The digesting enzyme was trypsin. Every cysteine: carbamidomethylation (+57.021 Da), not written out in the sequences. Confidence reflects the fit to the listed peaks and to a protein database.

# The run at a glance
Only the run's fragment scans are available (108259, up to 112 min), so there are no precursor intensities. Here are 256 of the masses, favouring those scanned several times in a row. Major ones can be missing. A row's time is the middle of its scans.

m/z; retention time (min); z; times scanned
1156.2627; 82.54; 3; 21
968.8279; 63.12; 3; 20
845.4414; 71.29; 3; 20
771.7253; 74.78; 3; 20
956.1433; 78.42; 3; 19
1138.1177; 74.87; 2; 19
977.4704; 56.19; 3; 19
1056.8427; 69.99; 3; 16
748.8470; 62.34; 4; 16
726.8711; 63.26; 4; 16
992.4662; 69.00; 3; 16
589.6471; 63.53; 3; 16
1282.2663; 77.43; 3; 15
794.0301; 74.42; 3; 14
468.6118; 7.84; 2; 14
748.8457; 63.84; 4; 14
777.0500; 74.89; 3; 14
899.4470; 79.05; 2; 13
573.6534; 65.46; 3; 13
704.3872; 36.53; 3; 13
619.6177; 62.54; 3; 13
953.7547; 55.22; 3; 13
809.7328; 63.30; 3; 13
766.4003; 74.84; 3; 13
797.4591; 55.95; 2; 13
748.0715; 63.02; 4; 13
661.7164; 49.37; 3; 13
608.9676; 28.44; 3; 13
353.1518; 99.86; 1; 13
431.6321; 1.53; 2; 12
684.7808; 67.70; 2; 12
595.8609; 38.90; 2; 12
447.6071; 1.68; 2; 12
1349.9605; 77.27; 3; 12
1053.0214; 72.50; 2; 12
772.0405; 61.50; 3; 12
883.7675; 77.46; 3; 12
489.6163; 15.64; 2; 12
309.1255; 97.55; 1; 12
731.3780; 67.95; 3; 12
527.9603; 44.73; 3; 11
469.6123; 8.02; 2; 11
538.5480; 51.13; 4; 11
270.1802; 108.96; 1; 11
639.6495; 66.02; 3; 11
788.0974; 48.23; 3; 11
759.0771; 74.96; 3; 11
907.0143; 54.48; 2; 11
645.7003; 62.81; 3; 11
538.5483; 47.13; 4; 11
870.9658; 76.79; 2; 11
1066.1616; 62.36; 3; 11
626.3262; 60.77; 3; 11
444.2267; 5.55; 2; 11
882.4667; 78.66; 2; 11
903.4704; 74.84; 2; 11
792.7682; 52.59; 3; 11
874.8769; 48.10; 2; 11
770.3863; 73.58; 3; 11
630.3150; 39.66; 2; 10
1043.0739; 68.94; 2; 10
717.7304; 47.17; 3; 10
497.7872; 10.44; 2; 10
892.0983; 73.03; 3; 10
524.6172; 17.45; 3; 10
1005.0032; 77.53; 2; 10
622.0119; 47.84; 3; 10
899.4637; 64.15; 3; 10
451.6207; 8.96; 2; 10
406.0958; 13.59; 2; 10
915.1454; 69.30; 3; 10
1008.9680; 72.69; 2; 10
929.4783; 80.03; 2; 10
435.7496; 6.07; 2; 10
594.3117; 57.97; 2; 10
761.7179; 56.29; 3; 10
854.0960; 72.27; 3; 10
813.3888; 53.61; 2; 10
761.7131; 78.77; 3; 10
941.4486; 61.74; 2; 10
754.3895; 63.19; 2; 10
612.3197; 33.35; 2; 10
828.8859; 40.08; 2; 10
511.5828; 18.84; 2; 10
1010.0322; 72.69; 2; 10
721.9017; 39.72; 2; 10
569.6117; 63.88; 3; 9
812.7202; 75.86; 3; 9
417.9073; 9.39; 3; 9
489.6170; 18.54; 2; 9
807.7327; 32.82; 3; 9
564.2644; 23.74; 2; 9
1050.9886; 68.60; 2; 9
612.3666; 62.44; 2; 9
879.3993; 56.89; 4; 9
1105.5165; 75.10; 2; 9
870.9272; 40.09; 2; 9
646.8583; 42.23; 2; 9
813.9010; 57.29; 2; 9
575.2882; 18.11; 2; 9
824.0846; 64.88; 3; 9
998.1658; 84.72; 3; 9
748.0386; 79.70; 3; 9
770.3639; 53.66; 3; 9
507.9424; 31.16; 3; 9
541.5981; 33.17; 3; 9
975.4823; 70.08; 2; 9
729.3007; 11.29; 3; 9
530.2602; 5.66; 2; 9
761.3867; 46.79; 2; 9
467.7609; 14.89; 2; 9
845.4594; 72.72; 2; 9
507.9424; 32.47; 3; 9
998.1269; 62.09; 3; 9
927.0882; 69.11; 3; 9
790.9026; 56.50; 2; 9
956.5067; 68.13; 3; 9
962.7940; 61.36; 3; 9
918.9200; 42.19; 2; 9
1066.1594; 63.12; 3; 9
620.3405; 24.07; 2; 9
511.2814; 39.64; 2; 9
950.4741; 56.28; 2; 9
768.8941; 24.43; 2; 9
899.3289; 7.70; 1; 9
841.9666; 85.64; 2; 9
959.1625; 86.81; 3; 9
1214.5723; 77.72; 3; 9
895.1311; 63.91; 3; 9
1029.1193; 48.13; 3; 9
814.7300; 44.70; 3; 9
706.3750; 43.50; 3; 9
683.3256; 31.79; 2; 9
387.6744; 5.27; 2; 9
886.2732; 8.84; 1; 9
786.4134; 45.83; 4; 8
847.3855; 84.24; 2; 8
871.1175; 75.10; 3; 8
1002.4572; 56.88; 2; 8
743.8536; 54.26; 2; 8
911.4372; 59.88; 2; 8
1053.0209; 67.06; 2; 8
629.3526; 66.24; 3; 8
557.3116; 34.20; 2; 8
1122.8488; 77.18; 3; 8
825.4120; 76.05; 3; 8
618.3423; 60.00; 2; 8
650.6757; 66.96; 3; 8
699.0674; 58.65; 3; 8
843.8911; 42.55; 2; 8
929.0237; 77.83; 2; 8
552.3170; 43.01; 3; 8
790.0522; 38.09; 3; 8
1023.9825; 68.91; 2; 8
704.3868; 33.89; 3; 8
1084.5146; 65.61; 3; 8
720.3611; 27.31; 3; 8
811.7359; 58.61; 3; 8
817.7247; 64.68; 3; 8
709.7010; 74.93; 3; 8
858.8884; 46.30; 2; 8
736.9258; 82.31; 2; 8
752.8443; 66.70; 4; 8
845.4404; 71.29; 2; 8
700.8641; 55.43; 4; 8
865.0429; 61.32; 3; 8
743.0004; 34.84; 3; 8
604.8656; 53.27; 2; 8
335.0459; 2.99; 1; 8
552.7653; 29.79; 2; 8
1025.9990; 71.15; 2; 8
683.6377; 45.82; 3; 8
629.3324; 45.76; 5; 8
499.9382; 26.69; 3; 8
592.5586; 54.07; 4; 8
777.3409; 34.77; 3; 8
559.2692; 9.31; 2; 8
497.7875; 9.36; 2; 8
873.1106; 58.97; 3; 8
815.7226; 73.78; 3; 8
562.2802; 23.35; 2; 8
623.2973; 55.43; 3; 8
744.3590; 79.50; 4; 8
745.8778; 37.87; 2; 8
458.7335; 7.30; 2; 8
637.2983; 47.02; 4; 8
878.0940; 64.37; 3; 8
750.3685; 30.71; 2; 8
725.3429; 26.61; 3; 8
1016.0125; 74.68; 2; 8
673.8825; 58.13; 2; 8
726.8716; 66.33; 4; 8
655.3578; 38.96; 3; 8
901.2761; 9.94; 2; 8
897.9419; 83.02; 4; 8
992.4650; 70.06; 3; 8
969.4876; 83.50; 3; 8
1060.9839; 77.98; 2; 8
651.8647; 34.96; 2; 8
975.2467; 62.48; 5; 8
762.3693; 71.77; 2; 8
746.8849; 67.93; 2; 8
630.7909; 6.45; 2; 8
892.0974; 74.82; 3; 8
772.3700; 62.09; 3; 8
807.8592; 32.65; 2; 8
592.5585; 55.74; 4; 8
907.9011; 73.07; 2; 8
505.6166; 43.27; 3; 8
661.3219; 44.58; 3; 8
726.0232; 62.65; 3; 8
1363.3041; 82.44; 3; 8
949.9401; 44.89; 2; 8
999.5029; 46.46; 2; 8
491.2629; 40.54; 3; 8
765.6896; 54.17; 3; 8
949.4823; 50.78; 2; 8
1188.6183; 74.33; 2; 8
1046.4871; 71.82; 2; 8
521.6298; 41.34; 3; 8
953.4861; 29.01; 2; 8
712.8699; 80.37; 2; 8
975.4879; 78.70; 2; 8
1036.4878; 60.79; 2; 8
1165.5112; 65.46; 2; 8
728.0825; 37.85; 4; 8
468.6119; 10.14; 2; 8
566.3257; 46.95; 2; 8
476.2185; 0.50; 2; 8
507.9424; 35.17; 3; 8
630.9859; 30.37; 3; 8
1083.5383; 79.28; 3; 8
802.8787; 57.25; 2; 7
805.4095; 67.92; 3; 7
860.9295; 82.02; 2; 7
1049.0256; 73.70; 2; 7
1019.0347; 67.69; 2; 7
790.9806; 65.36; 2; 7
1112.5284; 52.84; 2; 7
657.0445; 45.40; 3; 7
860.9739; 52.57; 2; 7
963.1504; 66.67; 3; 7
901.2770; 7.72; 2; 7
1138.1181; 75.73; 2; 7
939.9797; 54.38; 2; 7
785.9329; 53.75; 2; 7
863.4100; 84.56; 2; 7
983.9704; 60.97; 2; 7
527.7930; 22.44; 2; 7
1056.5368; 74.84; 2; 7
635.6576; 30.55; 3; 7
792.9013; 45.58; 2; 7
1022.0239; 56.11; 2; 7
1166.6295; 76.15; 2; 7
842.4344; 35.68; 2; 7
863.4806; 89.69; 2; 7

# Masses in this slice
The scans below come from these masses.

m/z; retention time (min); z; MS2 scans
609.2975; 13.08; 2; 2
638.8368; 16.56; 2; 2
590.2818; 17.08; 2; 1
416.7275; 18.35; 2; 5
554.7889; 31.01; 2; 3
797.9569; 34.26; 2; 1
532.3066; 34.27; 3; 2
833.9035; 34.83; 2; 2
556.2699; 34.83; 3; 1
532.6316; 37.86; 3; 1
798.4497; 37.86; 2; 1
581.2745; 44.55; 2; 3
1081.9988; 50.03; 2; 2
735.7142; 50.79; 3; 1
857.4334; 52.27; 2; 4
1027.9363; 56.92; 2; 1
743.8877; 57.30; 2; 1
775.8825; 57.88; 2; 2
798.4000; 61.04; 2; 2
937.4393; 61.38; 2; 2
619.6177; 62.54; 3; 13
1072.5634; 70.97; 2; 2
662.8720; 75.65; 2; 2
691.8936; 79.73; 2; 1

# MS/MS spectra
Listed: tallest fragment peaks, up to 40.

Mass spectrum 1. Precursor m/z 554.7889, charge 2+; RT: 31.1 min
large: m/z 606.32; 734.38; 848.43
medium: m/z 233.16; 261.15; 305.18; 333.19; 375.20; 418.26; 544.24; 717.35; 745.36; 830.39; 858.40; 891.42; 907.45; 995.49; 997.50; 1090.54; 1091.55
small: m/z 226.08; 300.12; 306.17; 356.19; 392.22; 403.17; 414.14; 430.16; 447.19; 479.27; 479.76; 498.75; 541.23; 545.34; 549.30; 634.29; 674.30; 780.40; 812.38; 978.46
Plausible peptides:
#1 LFNQGMITGK, 99%
Peaks accounted for: y8 (848.43), y6 (606.32), y7 (734.38), y3 (305.18), y4 (418.26), y9 (995.49), a2 (233.16), y7-NH3 (717.35), b2 (261.15), b3 (375.20), y5 (549.30), y9-NH3 (978.46), b6-NH3 (674.30)

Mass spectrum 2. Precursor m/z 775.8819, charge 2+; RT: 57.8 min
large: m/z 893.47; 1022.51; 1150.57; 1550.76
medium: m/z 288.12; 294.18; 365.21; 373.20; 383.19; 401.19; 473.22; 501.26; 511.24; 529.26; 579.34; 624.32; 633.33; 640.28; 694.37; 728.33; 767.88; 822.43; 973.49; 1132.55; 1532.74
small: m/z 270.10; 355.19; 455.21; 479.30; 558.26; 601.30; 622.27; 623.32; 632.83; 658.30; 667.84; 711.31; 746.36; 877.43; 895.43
Plausible peptides:
#1 ESALQEAQDTLAFK, 99%
Peaks accounted for: precursor (1550.76), y8 (893.47), y9 (1022.51), y10 (1150.57), b3 (288.12), y7 (822.43), b5 (529.26), y5 (579.34), y2 (294.18), b6-H2O (640.28), b5-H2O (511.24), y10-H2O (1132.55), y6 (694.37), y3 (365.21), b4-H2O (383.19), a5 (501.26), b3-H2O (270.10), y11-H2O^2 (623.32), b6 (658.30), y12^2 (667.84)

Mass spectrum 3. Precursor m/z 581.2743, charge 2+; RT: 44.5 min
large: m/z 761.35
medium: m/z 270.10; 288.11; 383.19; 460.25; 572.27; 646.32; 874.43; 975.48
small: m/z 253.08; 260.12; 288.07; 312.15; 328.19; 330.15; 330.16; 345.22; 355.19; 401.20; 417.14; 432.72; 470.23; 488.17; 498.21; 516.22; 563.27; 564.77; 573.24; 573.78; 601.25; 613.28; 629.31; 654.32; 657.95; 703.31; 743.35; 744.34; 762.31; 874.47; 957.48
Plausible peptides:
#1 DATIDWDAVR, 99%
Peaks accounted for: y6 (761.35), y5 (646.32), y7 (874.43), y8 (975.48), b3 (288.11), precursor-H2O^2 (572.27), y4 (460.25), b3-H2O (270.10), b4-H2O (383.19), b4 (401.20), b5-H2O (498.21), b5 (516.22), y3 (345.22), int(DWD) (417.14), y8-H2O (957.48), a3 (260.12), int(DWDA) (488.17), int(TID) (330.16), y6-H2O (743.35), y3-NH3 (328.19)

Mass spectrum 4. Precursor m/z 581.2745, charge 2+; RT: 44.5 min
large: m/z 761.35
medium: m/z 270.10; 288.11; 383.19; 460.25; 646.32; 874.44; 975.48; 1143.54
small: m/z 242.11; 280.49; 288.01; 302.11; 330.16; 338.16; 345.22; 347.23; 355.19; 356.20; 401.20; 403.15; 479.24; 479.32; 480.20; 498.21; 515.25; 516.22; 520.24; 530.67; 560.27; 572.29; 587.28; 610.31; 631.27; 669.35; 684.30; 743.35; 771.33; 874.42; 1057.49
Same precursor as scan 3 and at about the same time. The peaks in common include that scan's b4, b5, y3, y4, y5, y6, y7 and y8.
Plausible peptides:
#1 DATIDWDAVR, 99%
Peaks accounted for: y6 (761.35), y5 (646.32), y8 (975.48), b3-H2O (270.10), y7 (874.44), y4 (460.25), b4-H2O (383.19), b3 (288.11), y3 (345.22), b4 (401.20), int(TID) (330.16), b5 (516.22), y6-H2O (743.35), y8-H2O^2 (479.24), b6-H2O (684.30), b5-H2O (498.21), y9-NH3^2 (515.25)

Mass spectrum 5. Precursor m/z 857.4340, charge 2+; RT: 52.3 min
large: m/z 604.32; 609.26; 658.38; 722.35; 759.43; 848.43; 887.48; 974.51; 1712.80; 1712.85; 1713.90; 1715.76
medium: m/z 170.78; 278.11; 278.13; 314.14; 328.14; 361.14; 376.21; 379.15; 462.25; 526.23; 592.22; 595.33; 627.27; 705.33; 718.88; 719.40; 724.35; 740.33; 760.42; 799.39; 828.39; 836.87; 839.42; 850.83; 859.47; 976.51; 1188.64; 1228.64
Plausible peptides:
#1 NYTFTISQTPVTDVK, 99%
Peaks accounted for: y6 (658.38), y7 (759.43), b5-H2O (609.26), y9 (974.51), y8 (887.48), b6-H2O (722.35), precursor-H2O^2 (848.43), b5 (627.27), y4 (462.25), y11 (1188.64), b3-H2O (361.14), b3 (379.15), b4 (526.23), y13^2 (718.88), b2 (278.11)

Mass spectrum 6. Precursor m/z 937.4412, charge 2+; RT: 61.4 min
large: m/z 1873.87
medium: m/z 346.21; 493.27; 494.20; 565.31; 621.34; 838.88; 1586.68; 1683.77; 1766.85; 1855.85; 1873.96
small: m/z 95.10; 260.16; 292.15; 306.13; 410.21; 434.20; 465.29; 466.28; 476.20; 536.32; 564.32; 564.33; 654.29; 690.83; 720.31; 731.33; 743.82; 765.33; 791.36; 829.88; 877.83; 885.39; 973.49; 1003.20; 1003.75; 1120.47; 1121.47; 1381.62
Plausible peptides:
#1 VVFFAGGTGHPYFSTDTA, 90%
Peaks accounted for: precursor (1873.87), b16 (1683.77), b4 (493.27), y5 (494.20), b6 (621.34), b17-H2O (1766.85), b3 (346.21), a5 (536.32), y3 (306.13), b10 (973.49), b5 (564.32), y5-H2O (476.20), b13^2 (690.83), y14 (1381.62)

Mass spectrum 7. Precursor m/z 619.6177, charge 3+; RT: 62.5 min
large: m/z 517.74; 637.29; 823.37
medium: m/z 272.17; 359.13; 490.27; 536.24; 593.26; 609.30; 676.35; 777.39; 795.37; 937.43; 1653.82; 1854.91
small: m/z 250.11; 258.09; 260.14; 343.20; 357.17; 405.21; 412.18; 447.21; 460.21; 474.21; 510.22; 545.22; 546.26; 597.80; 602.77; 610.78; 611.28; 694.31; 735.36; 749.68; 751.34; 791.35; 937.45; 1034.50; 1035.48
Plausible peptides:
#1 RTDYTWPCTWFAPR, 99%
Peaks accounted for: b5 (637.29), b6 (823.37), y8^2 (517.74), y6 (777.39), y4 (490.27), y5 (676.35), a5 (609.30), y2 (272.17), a6 (795.37), b4 (536.24), y7 (937.43), b6^2 (412.18), y9^2 13C (611.28), y3 (343.20), y9^2 (610.78), int(PC) (258.09), int(TWPC) (545.22), y12-H2O^2 (791.35), y7-H2O^2 (460.21)

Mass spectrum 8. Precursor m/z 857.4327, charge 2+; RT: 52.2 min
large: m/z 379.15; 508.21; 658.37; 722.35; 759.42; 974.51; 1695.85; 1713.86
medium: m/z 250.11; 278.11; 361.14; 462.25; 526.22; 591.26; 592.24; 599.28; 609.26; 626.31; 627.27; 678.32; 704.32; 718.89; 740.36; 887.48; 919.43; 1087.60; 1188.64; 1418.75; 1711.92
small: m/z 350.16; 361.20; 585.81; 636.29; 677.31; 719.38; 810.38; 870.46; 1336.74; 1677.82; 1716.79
The same precursor as scan 5 and at about the same time. The peaks in common include scan 5's b5, y4, y6, y7, y8, y9, y11 and y13^2.
Plausible peptides:
#1 NYTFTISQTPVTDVK, 99%
Peaks accounted for: y9 (974.51), precursor (1713.86), y6 (658.37), y7 (759.42), b6-H2O (722.35), b4-H2O (508.21), b2 (278.11), b5 (627.27), b5-H2O (609.26), y11 (1188.64), y8 (887.48), y10 (1087.60), y13-H2O (1418.75), b4 (526.22), y4 (462.25), b6 (740.36), y13^2 (718.89), a5 (599.28), y11-H2O^2 (585.81), y3 (361.20), b7-NH3 (810.38), y8-NH3 (870.46)

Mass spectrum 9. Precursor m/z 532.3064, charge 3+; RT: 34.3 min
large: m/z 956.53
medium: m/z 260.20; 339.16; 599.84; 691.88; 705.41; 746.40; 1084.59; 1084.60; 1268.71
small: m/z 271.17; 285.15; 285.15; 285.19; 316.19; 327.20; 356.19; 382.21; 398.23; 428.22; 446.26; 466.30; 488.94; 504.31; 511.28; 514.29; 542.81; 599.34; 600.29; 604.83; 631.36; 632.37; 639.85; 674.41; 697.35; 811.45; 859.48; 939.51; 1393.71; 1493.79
Plausible peptides:
#1 IVNALGAPIDGKGEIK, 99%
Peaks accounted for: y9 (956.53), y14^2 (691.88), y13 (1268.71), y2 (260.20), y7 (746.40), y12^2 13C (599.84), y11 (1084.60), int(VNA) (285.15), int(PIDGK) (511.28), y12^2 (599.34), y10^2 (514.29), b3 (327.20), y8 (859.48), b4 (398.23), y11^2 (542.81), int(NALG) (356.19), y6 (631.36), y9-NH3 (939.51), y4 (446.26), y6^2 (316.19)

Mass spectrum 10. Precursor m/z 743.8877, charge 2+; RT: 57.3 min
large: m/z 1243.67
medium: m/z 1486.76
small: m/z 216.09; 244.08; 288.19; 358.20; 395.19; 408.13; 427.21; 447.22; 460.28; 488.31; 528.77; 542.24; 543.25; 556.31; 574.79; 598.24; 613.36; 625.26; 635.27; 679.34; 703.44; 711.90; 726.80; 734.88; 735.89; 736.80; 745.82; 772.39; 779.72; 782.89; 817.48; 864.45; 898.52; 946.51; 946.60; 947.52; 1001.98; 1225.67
Plausible peptides:
#1 NEPTVEDTISILR, 25%
#2 another sequence or form, 75%
Peaks accounted for: y11 (1243.67), y7 (817.48), y11-H2O (1225.67), y4 (488.31), precursor-H2O^2 (734.88), y8 (946.51)

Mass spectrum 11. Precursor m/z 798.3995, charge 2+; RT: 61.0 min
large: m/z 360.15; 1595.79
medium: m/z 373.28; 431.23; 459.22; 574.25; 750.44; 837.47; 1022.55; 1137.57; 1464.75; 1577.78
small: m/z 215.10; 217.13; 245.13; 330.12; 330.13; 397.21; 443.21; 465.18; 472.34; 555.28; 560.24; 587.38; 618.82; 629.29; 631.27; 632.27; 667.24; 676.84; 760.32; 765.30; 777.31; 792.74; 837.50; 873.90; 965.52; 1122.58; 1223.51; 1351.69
Plausible peptides:
#1 MLDVDGQSYDVLIK, 99%
Peaks accounted for: precursor (1595.79), b3 (360.15), y10 (1137.57), b4 (459.22), y9 (1022.55), y7 (837.47), b5 (574.25), y13 (1464.75), a4 (431.23), y3 (373.28), y6 (750.44), y5 (587.38), y8 (965.52), y12 (1351.69), b2 (245.13), a2 (217.13), y4 (472.34), b11 (1223.51), y11^2 (618.82), int(LDVD) (443.21), b6 (631.27)

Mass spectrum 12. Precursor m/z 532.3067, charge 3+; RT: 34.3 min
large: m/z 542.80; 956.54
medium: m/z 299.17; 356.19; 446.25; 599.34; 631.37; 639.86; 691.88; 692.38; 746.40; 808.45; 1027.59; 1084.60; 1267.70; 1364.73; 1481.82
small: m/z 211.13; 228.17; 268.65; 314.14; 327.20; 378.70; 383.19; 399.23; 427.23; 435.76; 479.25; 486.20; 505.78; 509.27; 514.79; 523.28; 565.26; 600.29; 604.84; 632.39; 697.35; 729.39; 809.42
The same precursor as scan 9 and at about the same time. The peaks in common include that scan's y4, y6, y7, y9, y11, y11^2, y12^2 and y14^2.
Plausible peptides:
#1 IVNALGAPIDGKGEIK, 99%
Peaks accounted for: y9 (956.54), y11^2 (542.80), y15 (1481.82), y6 (631.37), y7 (746.40), y14-H2O (1364.73), y11 (1084.60), y12^2 (599.34), y14^2 (691.88), y10 (1027.59), y4 (446.25), int(NAL) (299.17), y7-NH3 (729.39), b3 (327.20), y10-NH3^2 (505.78), int(PIDG) (383.19)

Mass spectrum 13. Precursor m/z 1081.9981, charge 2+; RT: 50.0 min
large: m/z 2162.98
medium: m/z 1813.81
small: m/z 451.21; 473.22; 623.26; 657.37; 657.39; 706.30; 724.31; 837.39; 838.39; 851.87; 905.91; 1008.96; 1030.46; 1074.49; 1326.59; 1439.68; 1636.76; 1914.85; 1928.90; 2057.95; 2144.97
Plausible peptides:
#1 FTTTGDTICDEQHPVILES, 99%
Peaks accounted for: precursor (2162.98), y16 (1813.81), b18 (2057.95), b4 (451.21), y17 (1914.85), b17 (1928.90), b6 (623.26), b7-H2O (706.30), b7 (724.31), b15^2 (851.87), y11 (1326.59), y6 (657.39), b8 (837.39), y12 (1439.68)

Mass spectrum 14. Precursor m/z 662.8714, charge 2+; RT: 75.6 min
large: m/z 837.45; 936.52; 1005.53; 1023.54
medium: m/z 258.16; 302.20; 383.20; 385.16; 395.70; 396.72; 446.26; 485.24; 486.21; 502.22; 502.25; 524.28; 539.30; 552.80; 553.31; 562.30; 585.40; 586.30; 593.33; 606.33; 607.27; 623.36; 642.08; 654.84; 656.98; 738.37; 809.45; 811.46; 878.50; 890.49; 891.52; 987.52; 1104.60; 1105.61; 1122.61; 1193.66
Plausible peptides:
#1 DVTSVVHVVSVAI, 99%
Peaks accounted for: b10-H2O (1005.53), b10 (1023.54), b8 (837.45), b9 (936.52), a8 (809.45), b7 (738.37), b4-H2O (385.16), b5 (502.25), b11-H2O 13C (1105.61), b11-H2O (1104.60), b11-H2O^2 (552.80), b11 (1122.61), b12 (1193.66), y3 (302.20)

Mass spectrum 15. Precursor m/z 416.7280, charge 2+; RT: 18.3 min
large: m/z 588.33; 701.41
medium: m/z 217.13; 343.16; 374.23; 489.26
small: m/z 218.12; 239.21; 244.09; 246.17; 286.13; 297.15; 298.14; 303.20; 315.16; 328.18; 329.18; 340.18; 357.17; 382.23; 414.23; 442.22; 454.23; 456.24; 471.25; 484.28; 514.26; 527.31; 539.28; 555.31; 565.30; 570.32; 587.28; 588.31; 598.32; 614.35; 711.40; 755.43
Plausible peptides:
#1 MLVDAGVK, 99%
Peaks accounted for: y6 (588.33), y7 (701.41), y5 (489.26), y4 (374.23), int(VDAG) (343.16), a2 (217.13), y3 (303.20), y6-H2O (570.32), b6 (587.28), y5-H2O (471.25)

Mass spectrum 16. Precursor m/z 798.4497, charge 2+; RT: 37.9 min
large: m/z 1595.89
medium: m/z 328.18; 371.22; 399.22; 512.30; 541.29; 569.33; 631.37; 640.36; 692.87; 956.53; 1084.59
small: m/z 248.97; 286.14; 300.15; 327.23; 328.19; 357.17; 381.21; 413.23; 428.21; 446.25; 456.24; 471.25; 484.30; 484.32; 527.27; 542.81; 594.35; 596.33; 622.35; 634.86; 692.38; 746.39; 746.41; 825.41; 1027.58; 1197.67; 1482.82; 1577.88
Against scan 12, the neutral mass is about 0.99 Da heavier. Shared peaks include that scan's y4, y6, y7, y9, y10, y11 and y11^2. Shifted by that mass, divided by the ion's charge: that scan's b3 to 328.18, y14^2 to 692.38, y15 to 1482.82.
Plausible peptides:
#1 IVN[+0.9840]ALGAPIDGKGEIK, 99%
Peaks accounted for: precursor (1595.89), y9 (956.53), b4 (399.22), y11 (1084.59), b3 (328.18), b5 (512.30), b7 (640.36), y14^2 13C (692.87), b6 (569.33), y6 (631.37), y3-H2O (371.22), y14^2 (692.38), y12 (1197.67), y15 (1482.82), y13^2 (634.86), y4 (446.25), int(N[+0.9840]AL) (300.15), y7 (746.41), b7-H2O (622.35), y11^2 (542.81), int(VN[+0.9840]A) (286.14), int(N[+0.9840]ALG) (357.17), y10 (1027.58), b4-H2O (381.21)

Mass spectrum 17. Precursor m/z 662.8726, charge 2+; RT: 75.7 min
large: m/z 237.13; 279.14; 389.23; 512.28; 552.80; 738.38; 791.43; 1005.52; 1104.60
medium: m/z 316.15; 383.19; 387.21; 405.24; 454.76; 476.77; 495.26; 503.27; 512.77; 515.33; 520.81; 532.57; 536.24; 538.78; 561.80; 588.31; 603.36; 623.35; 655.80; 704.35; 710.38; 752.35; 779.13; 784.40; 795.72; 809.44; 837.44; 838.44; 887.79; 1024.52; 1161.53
Plausible peptides:
#1 DVTSVVHVVSVAI, 40%
#2 another sequence or form, 60%
Peaks accounted for: b7 (738.38), b11-H2O^2 (552.80), b11-H2O (1104.60), b10^2 (512.28), b10-H2O (1005.52), b3 (316.15), a8 (809.44), b8 (837.44), a7 (710.38), b11^2 (561.80), b10-H2O^2 (503.27)

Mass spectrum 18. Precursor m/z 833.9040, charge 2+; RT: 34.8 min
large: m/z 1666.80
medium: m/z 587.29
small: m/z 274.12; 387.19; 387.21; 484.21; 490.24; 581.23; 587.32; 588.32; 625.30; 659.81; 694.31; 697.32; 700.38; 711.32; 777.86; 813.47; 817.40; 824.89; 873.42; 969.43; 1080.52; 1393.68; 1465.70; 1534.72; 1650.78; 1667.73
Plausible peptides:
#1 LCIEANEHLPEDVK, 90%
Peaks accounted for: precursor (1666.80), b5 (587.29), y6 (700.38), b9 (1080.52), y12 (1393.68), b3 (387.21), precursor-H2O^2 (824.89), y4 (490.24), b2 (274.12), b8^2 (484.21), b12^2 (711.32)

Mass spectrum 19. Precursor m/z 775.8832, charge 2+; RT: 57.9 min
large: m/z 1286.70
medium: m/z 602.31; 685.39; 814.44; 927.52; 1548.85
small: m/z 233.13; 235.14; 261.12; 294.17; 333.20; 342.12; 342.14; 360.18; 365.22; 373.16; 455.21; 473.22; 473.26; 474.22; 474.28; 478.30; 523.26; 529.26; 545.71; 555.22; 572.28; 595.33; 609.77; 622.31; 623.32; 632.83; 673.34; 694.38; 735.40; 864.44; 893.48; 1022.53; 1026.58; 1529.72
Same precursor as scan 2 and at about the same time. Shared peaks include scan 2's b5, y3, y6, y8 and y9.
Plausible peptides:
#1 ESALQEAQDTLAFK, 90%
Peaks accounted for: y8 (893.48), b5 (529.26), y11-H2O^2 (623.32), y9 (1022.53), y3 (365.22), y6 (694.38), y4 (478.30)
Likely interfering peptide: YVPYVIEPAAGLTR/2 at m/z 774.92, with b4 (523.26), b6 (735.40), y8 (814.44), y9 (927.52)

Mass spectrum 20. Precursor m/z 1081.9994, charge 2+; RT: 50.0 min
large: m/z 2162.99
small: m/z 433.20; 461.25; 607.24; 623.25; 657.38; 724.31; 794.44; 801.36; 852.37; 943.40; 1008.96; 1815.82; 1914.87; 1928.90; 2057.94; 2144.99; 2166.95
Same precursor as scan 13 and at about the same time. The peaks in common include that scan's b7, b17, b18, y6 and y17.
Plausible peptides:
#1 FTTTGDTICDEQHPVILES, 90%
Peaks accounted for: precursor (2162.99), b18 (2057.94), y17 (1914.87), b16 (1815.82), b17 (1928.90), y6 (657.38), y7 (794.44), b7 (724.31)

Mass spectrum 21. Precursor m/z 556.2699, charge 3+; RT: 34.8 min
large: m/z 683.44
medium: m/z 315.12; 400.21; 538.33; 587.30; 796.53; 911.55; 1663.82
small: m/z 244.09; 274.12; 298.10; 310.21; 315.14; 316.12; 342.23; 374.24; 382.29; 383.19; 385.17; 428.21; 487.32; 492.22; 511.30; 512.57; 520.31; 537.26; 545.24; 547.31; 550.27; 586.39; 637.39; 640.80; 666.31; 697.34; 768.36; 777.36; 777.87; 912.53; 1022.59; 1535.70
Plausible peptides:
#1 LCIEANEHLPEDVK, 90%
Peaks accounted for: y5 (587.30), y13-H2O (1535.70), y12^2 (697.34), y11^2 (640.80), y13-H2O^2 (768.36), y13^2 13C (777.87), y13^2 (777.36), b2 (274.12), precursor-H2O^3 (550.27)

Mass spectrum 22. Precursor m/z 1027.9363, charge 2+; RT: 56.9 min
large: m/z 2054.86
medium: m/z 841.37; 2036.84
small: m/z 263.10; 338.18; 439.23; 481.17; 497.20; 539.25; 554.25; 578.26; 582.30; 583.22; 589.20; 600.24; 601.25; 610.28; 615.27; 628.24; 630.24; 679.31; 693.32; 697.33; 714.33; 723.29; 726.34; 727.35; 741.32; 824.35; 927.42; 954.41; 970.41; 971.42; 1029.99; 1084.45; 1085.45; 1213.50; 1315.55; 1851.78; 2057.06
Plausible peptides:
#1 MAYDFLTENEDTADTYR, 99%
Peaks accounted for: precursor (2054.86), y7 (841.37), b5 (628.24), y10 (1213.50), b4 (481.17), b6 (741.32), y6 (726.34), y4 (554.25), y3 (439.23), b7-H2O (824.35), b9 (1085.45), b8 (971.42), y9 (1084.45), y8 (970.41), y2 (338.18), int(AYDF) (497.20), int(YDFL) (539.25)

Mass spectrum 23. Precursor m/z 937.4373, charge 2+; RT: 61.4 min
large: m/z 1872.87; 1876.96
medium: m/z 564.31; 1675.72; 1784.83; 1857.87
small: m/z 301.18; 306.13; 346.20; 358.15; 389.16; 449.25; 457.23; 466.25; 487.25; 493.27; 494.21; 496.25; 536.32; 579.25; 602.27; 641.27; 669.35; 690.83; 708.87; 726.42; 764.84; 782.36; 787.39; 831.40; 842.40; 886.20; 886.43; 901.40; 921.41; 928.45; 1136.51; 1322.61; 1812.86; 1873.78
The same precursor as scan 6 and at about the same time. The peaks in common include that scan's b5, b13^2, y3 and y5.
Plausible peptides:
#1 VVFFAGGTGHPYFSTDTA, 99%
Peaks accounted for: b5 (564.31), y16 (1675.72), b17 (1784.83), y15^2 (764.84), y5 (494.21), y3 (306.13), b16^2 (842.40), b13^2 (690.83), b10^2 (487.25), precursor-H2O^2 (928.45), y8 (901.40), y4-H2O (389.16), a5 (536.32), y6 (641.27)

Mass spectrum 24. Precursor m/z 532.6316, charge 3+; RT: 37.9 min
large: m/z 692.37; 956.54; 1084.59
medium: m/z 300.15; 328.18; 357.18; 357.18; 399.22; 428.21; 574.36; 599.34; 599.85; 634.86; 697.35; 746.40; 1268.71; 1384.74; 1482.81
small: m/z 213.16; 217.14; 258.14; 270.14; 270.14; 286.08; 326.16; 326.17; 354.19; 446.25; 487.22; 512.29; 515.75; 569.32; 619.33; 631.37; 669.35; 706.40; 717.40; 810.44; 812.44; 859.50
The same neutral mass as scan 16, in a different charge state and at about the same time. The peaks in common include that scan's y4, y6, y7, y9, y11, y13^2, y14^2 and y15.
Plausible peptides:
#1 IVN[+0.9840]ALGAPIDGKGEIK, 99%
Peaks accounted for: y9 (956.54), y11 (1084.59), y14^2 (692.37), y7 (746.40), y15 (1482.81), y13 (1268.71), int(N[+0.9840]ALG) (357.18), y12^2 (599.34), int(N[+0.9840]AL) (300.15), y13^2 (634.86), y5 (574.36), int(PID) (326.17), y6 (631.37), y4 (446.25), b2 (213.16)

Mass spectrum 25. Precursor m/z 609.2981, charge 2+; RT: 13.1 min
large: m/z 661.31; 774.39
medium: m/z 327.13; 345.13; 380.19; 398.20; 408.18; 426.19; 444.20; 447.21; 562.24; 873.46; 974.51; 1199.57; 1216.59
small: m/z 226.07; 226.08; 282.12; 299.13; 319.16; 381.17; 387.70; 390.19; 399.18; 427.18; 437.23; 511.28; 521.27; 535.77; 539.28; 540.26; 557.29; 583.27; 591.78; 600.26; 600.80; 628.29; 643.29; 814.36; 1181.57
Plausible peptides:
#1 ENTVIVDGAGDK, 99%
Peaks accounted for: y7 (661.31), y8 (774.39), b4-H2O (426.19), y6 (562.24), y9 (873.46), b3-H2O (327.13), y5 (447.21), y10 (974.51), b3 (345.13), b4 (444.20), b5-H2O (539.28), y4 (390.19), y3 (319.16), y8^2 (387.70), b5 (557.29), y7-H2O (643.29), b5-NH3 (540.26), b2-H2O (226.08), y9^2 (437.23), b4-NH3 (427.18), y11-H2O^2 (535.77)

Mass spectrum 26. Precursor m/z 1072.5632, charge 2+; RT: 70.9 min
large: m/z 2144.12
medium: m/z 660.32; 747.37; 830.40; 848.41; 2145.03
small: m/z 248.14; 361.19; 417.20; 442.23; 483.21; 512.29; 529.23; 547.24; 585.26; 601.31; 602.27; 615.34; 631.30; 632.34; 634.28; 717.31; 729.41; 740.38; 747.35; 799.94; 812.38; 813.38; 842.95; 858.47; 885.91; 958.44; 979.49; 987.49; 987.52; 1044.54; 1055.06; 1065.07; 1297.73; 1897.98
Plausible peptides:
#1 FVNADLSTPVIEELNAQGVK, 90%
Peaks accounted for: precursor (2144.12), b6 (660.32), b8-H2O (830.40), b8 (848.41), b7 (747.37), y18 (1897.98), y9 (987.52), y8 (858.47), y7 (729.41), b3 (361.19), b10 (1044.54), int(DLST) (417.20), a6 (632.34)

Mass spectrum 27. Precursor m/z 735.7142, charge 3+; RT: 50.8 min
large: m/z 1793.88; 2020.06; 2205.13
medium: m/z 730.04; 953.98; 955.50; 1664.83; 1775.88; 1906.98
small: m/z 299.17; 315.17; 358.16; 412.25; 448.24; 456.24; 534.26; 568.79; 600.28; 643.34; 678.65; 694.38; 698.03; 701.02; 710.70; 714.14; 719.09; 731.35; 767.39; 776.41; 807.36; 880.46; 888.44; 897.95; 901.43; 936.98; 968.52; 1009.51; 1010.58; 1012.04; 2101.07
Plausible peptides:
#1 NALLENVTVDKDGKIDFADK, 90%
Peaks accounted for: precursor (2205.13), y16 (1793.88), y18 (2020.06), y17 (1906.98), y17^2 (953.98), y15 (1664.83), precursor-NH3^3 (730.04), y16-H2O (1775.88), b3 (299.17), y16-H2O^2 (888.44), y14-NH3^2 (767.39), b4 (412.25), y10^2 (568.79), y3-H2O (315.17), b17^2 (936.98)

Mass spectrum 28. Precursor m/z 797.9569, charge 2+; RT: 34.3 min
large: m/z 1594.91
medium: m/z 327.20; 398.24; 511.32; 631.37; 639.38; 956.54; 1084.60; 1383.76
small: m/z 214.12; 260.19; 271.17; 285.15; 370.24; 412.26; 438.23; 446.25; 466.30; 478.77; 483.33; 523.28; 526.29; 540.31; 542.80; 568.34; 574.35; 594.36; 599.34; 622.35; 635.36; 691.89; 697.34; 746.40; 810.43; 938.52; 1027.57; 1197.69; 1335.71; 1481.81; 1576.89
Same neutral mass as scan 12, in a different charge state and at about the same time. Recurring here: that scan's y7, y9, y10, y11, y11^2, y12^2, y14^2 and y15.
Plausible peptides:
#1 IVNALGAPIDGKGEIK, 99%
Peaks accounted for: precursor (1594.91), y9 (956.54), b4 (398.24), y11 (1084.60), b3 (327.20), y6 (631.37), b5 (511.32), b7 (639.38), y7 (746.40), y10 (1027.57), b7-NH3 (622.35), y12^2 (599.34), b6 (568.34), y14^2 (691.89), y15 (1481.81), b14 (1335.71), y5 (574.35), y9-H2O (938.52), a4 (370.24), int(VNA) (285.15), y12 (1197.69), y11^2 (542.80), a5 (483.33), y9^2 (478.77), y2 (260.19), int(VN) (214.12), y4 (446.25)

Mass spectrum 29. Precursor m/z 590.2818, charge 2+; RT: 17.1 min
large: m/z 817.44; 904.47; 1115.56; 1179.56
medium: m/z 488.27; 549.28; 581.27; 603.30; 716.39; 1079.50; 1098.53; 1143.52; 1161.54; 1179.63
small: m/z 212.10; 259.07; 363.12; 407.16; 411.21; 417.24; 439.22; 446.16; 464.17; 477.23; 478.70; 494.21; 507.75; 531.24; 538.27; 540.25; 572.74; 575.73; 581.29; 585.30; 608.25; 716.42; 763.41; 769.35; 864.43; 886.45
Plausible peptides:
#1 M[+15.9949]QSTLDAEIR, 99%
Peaks accounted for: precursor (1179.56), y8 (904.47), y7 (817.44), y5 (603.30), y6 (716.39), y4 (488.27), y3 (417.24), y9-H2O^2 (507.75), y5-H2O (585.30), b2-CH4SO (212.10), b4 (464.17), precursor-H2O^2 (581.29), b4-H2O (446.16), b3 (363.12), y8-H2O (886.45)

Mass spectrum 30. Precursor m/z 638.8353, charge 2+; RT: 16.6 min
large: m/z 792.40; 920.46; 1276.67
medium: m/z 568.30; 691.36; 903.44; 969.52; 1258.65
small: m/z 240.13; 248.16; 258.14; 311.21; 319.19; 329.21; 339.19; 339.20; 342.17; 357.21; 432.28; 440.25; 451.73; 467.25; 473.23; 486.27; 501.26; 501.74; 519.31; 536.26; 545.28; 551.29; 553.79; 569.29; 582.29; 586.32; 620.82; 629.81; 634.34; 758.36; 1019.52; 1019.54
Plausible peptides:
#1 LGSVQTGDSLATK, 99%
Peaks accounted for: precursor (1276.67), y8 (792.40), y9 (920.46), y7 (691.36), y9-NH3 (903.44), b6-H2O (568.30), b3 (258.14), y10-H2O^2 (501.26), b3-H2O (240.13), y9-H2O^2 (451.73), b6 (586.32), y4 (432.28), y3 (319.19), y5 (519.31), y10 (1019.54), y11^2 (553.79), y11-NH3^2 (545.28), b5-H2O (467.25), b8 (758.36), y12^2 (582.29), b4-H2O (339.20), y6 (634.34), b4 (357.21), y2 (248.16), b6-NH3 (569.29)

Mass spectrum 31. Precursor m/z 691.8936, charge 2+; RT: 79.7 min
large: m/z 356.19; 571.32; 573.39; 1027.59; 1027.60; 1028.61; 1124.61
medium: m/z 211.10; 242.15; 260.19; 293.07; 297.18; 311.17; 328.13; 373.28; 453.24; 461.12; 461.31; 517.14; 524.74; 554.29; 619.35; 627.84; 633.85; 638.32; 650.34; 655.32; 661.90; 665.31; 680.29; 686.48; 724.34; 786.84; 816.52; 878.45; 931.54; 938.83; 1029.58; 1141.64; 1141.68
Plausible peptides:
#1 GAINPDEIISILK, 99%
Peaks accounted for: y10^2 (571.32), y5 (573.39), y9 13C (1028.61), b4 (356.19), y9 (1027.60), y10-NH3 (1124.61), b3 (242.15), int(PDEIIS) (655.32), y3 (373.28), y2 (260.19), b7-NH3 (680.29), y6 (686.48), y10 (1141.64), y11-NH3^2 (619.35), b5 (453.24)

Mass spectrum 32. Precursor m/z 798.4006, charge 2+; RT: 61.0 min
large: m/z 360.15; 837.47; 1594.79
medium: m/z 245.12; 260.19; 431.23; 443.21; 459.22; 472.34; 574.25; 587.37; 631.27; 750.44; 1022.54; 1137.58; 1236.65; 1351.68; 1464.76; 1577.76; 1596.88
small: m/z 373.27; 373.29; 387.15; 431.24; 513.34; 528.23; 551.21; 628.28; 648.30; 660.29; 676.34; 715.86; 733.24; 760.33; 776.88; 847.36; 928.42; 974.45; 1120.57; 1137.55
The same precursor as scan 11 and at about the same time. Shared peaks include that scan's y4, y5, y6, y7, y9, y10, y12 and y13.
Plausible peptides:
#1 MLDVDGQSYDVLIK, 99%
Peaks accounted for: b3 (360.15), y7 (837.47), y10 (1137.58), y9 (1022.54), b5 (574.25), y6 (750.44), y13 (1464.76), int(LDVD) (443.21), y11 (1236.65), b6 (631.27), y5 (587.37), y12 (1351.68), y4 (472.34), y2 (260.19), y12^2 (676.34), int(DVDG) (387.15), y3 (373.29), y10-NH3 (1120.57)

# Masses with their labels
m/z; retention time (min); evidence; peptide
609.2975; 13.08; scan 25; ENTVIVDGAGDK
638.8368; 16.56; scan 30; LGSVQTGDSLATK
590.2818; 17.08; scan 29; M[+15.9949]QSTLDAEIR
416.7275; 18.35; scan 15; MLVDAGVK
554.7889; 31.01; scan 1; LFNQGMITGK
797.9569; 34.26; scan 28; IVNALGAPIDGKGEIK
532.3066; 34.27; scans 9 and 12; IVNALGAPIDGKGEIK
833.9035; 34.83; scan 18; LCIEANEHLPEDVK
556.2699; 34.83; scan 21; LCIEANEHLPEDVK
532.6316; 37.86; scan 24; IVN[+0.9840]ALGAPIDGKGEIK
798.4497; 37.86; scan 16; IVN[+0.9840]ALGAPIDGKGEIK
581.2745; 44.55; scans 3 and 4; DATIDWDAVR
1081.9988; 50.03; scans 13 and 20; FTTTGDTICDEQHPVILES
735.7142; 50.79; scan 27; NALLENVTVDKDGKIDFADK
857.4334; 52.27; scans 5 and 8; NYTFTISQTPVTDVK
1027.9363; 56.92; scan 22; MAYDFLTENEDTADTYR
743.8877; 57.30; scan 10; NEPTVEDTISILR (only a guess)
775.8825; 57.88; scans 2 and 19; ESALQEAQDTLAFK
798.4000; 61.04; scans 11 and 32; MLDVDGQSYDVLIK
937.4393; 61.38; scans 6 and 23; VVFFAGGTGHPYFSTDTA
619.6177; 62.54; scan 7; RTDYTWPCTWFAPR
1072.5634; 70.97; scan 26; FVNADLSTPVIEELNAQGVK
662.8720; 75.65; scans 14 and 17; DVTSVVHVVSVAI
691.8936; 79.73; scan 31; GAINPDEIISILK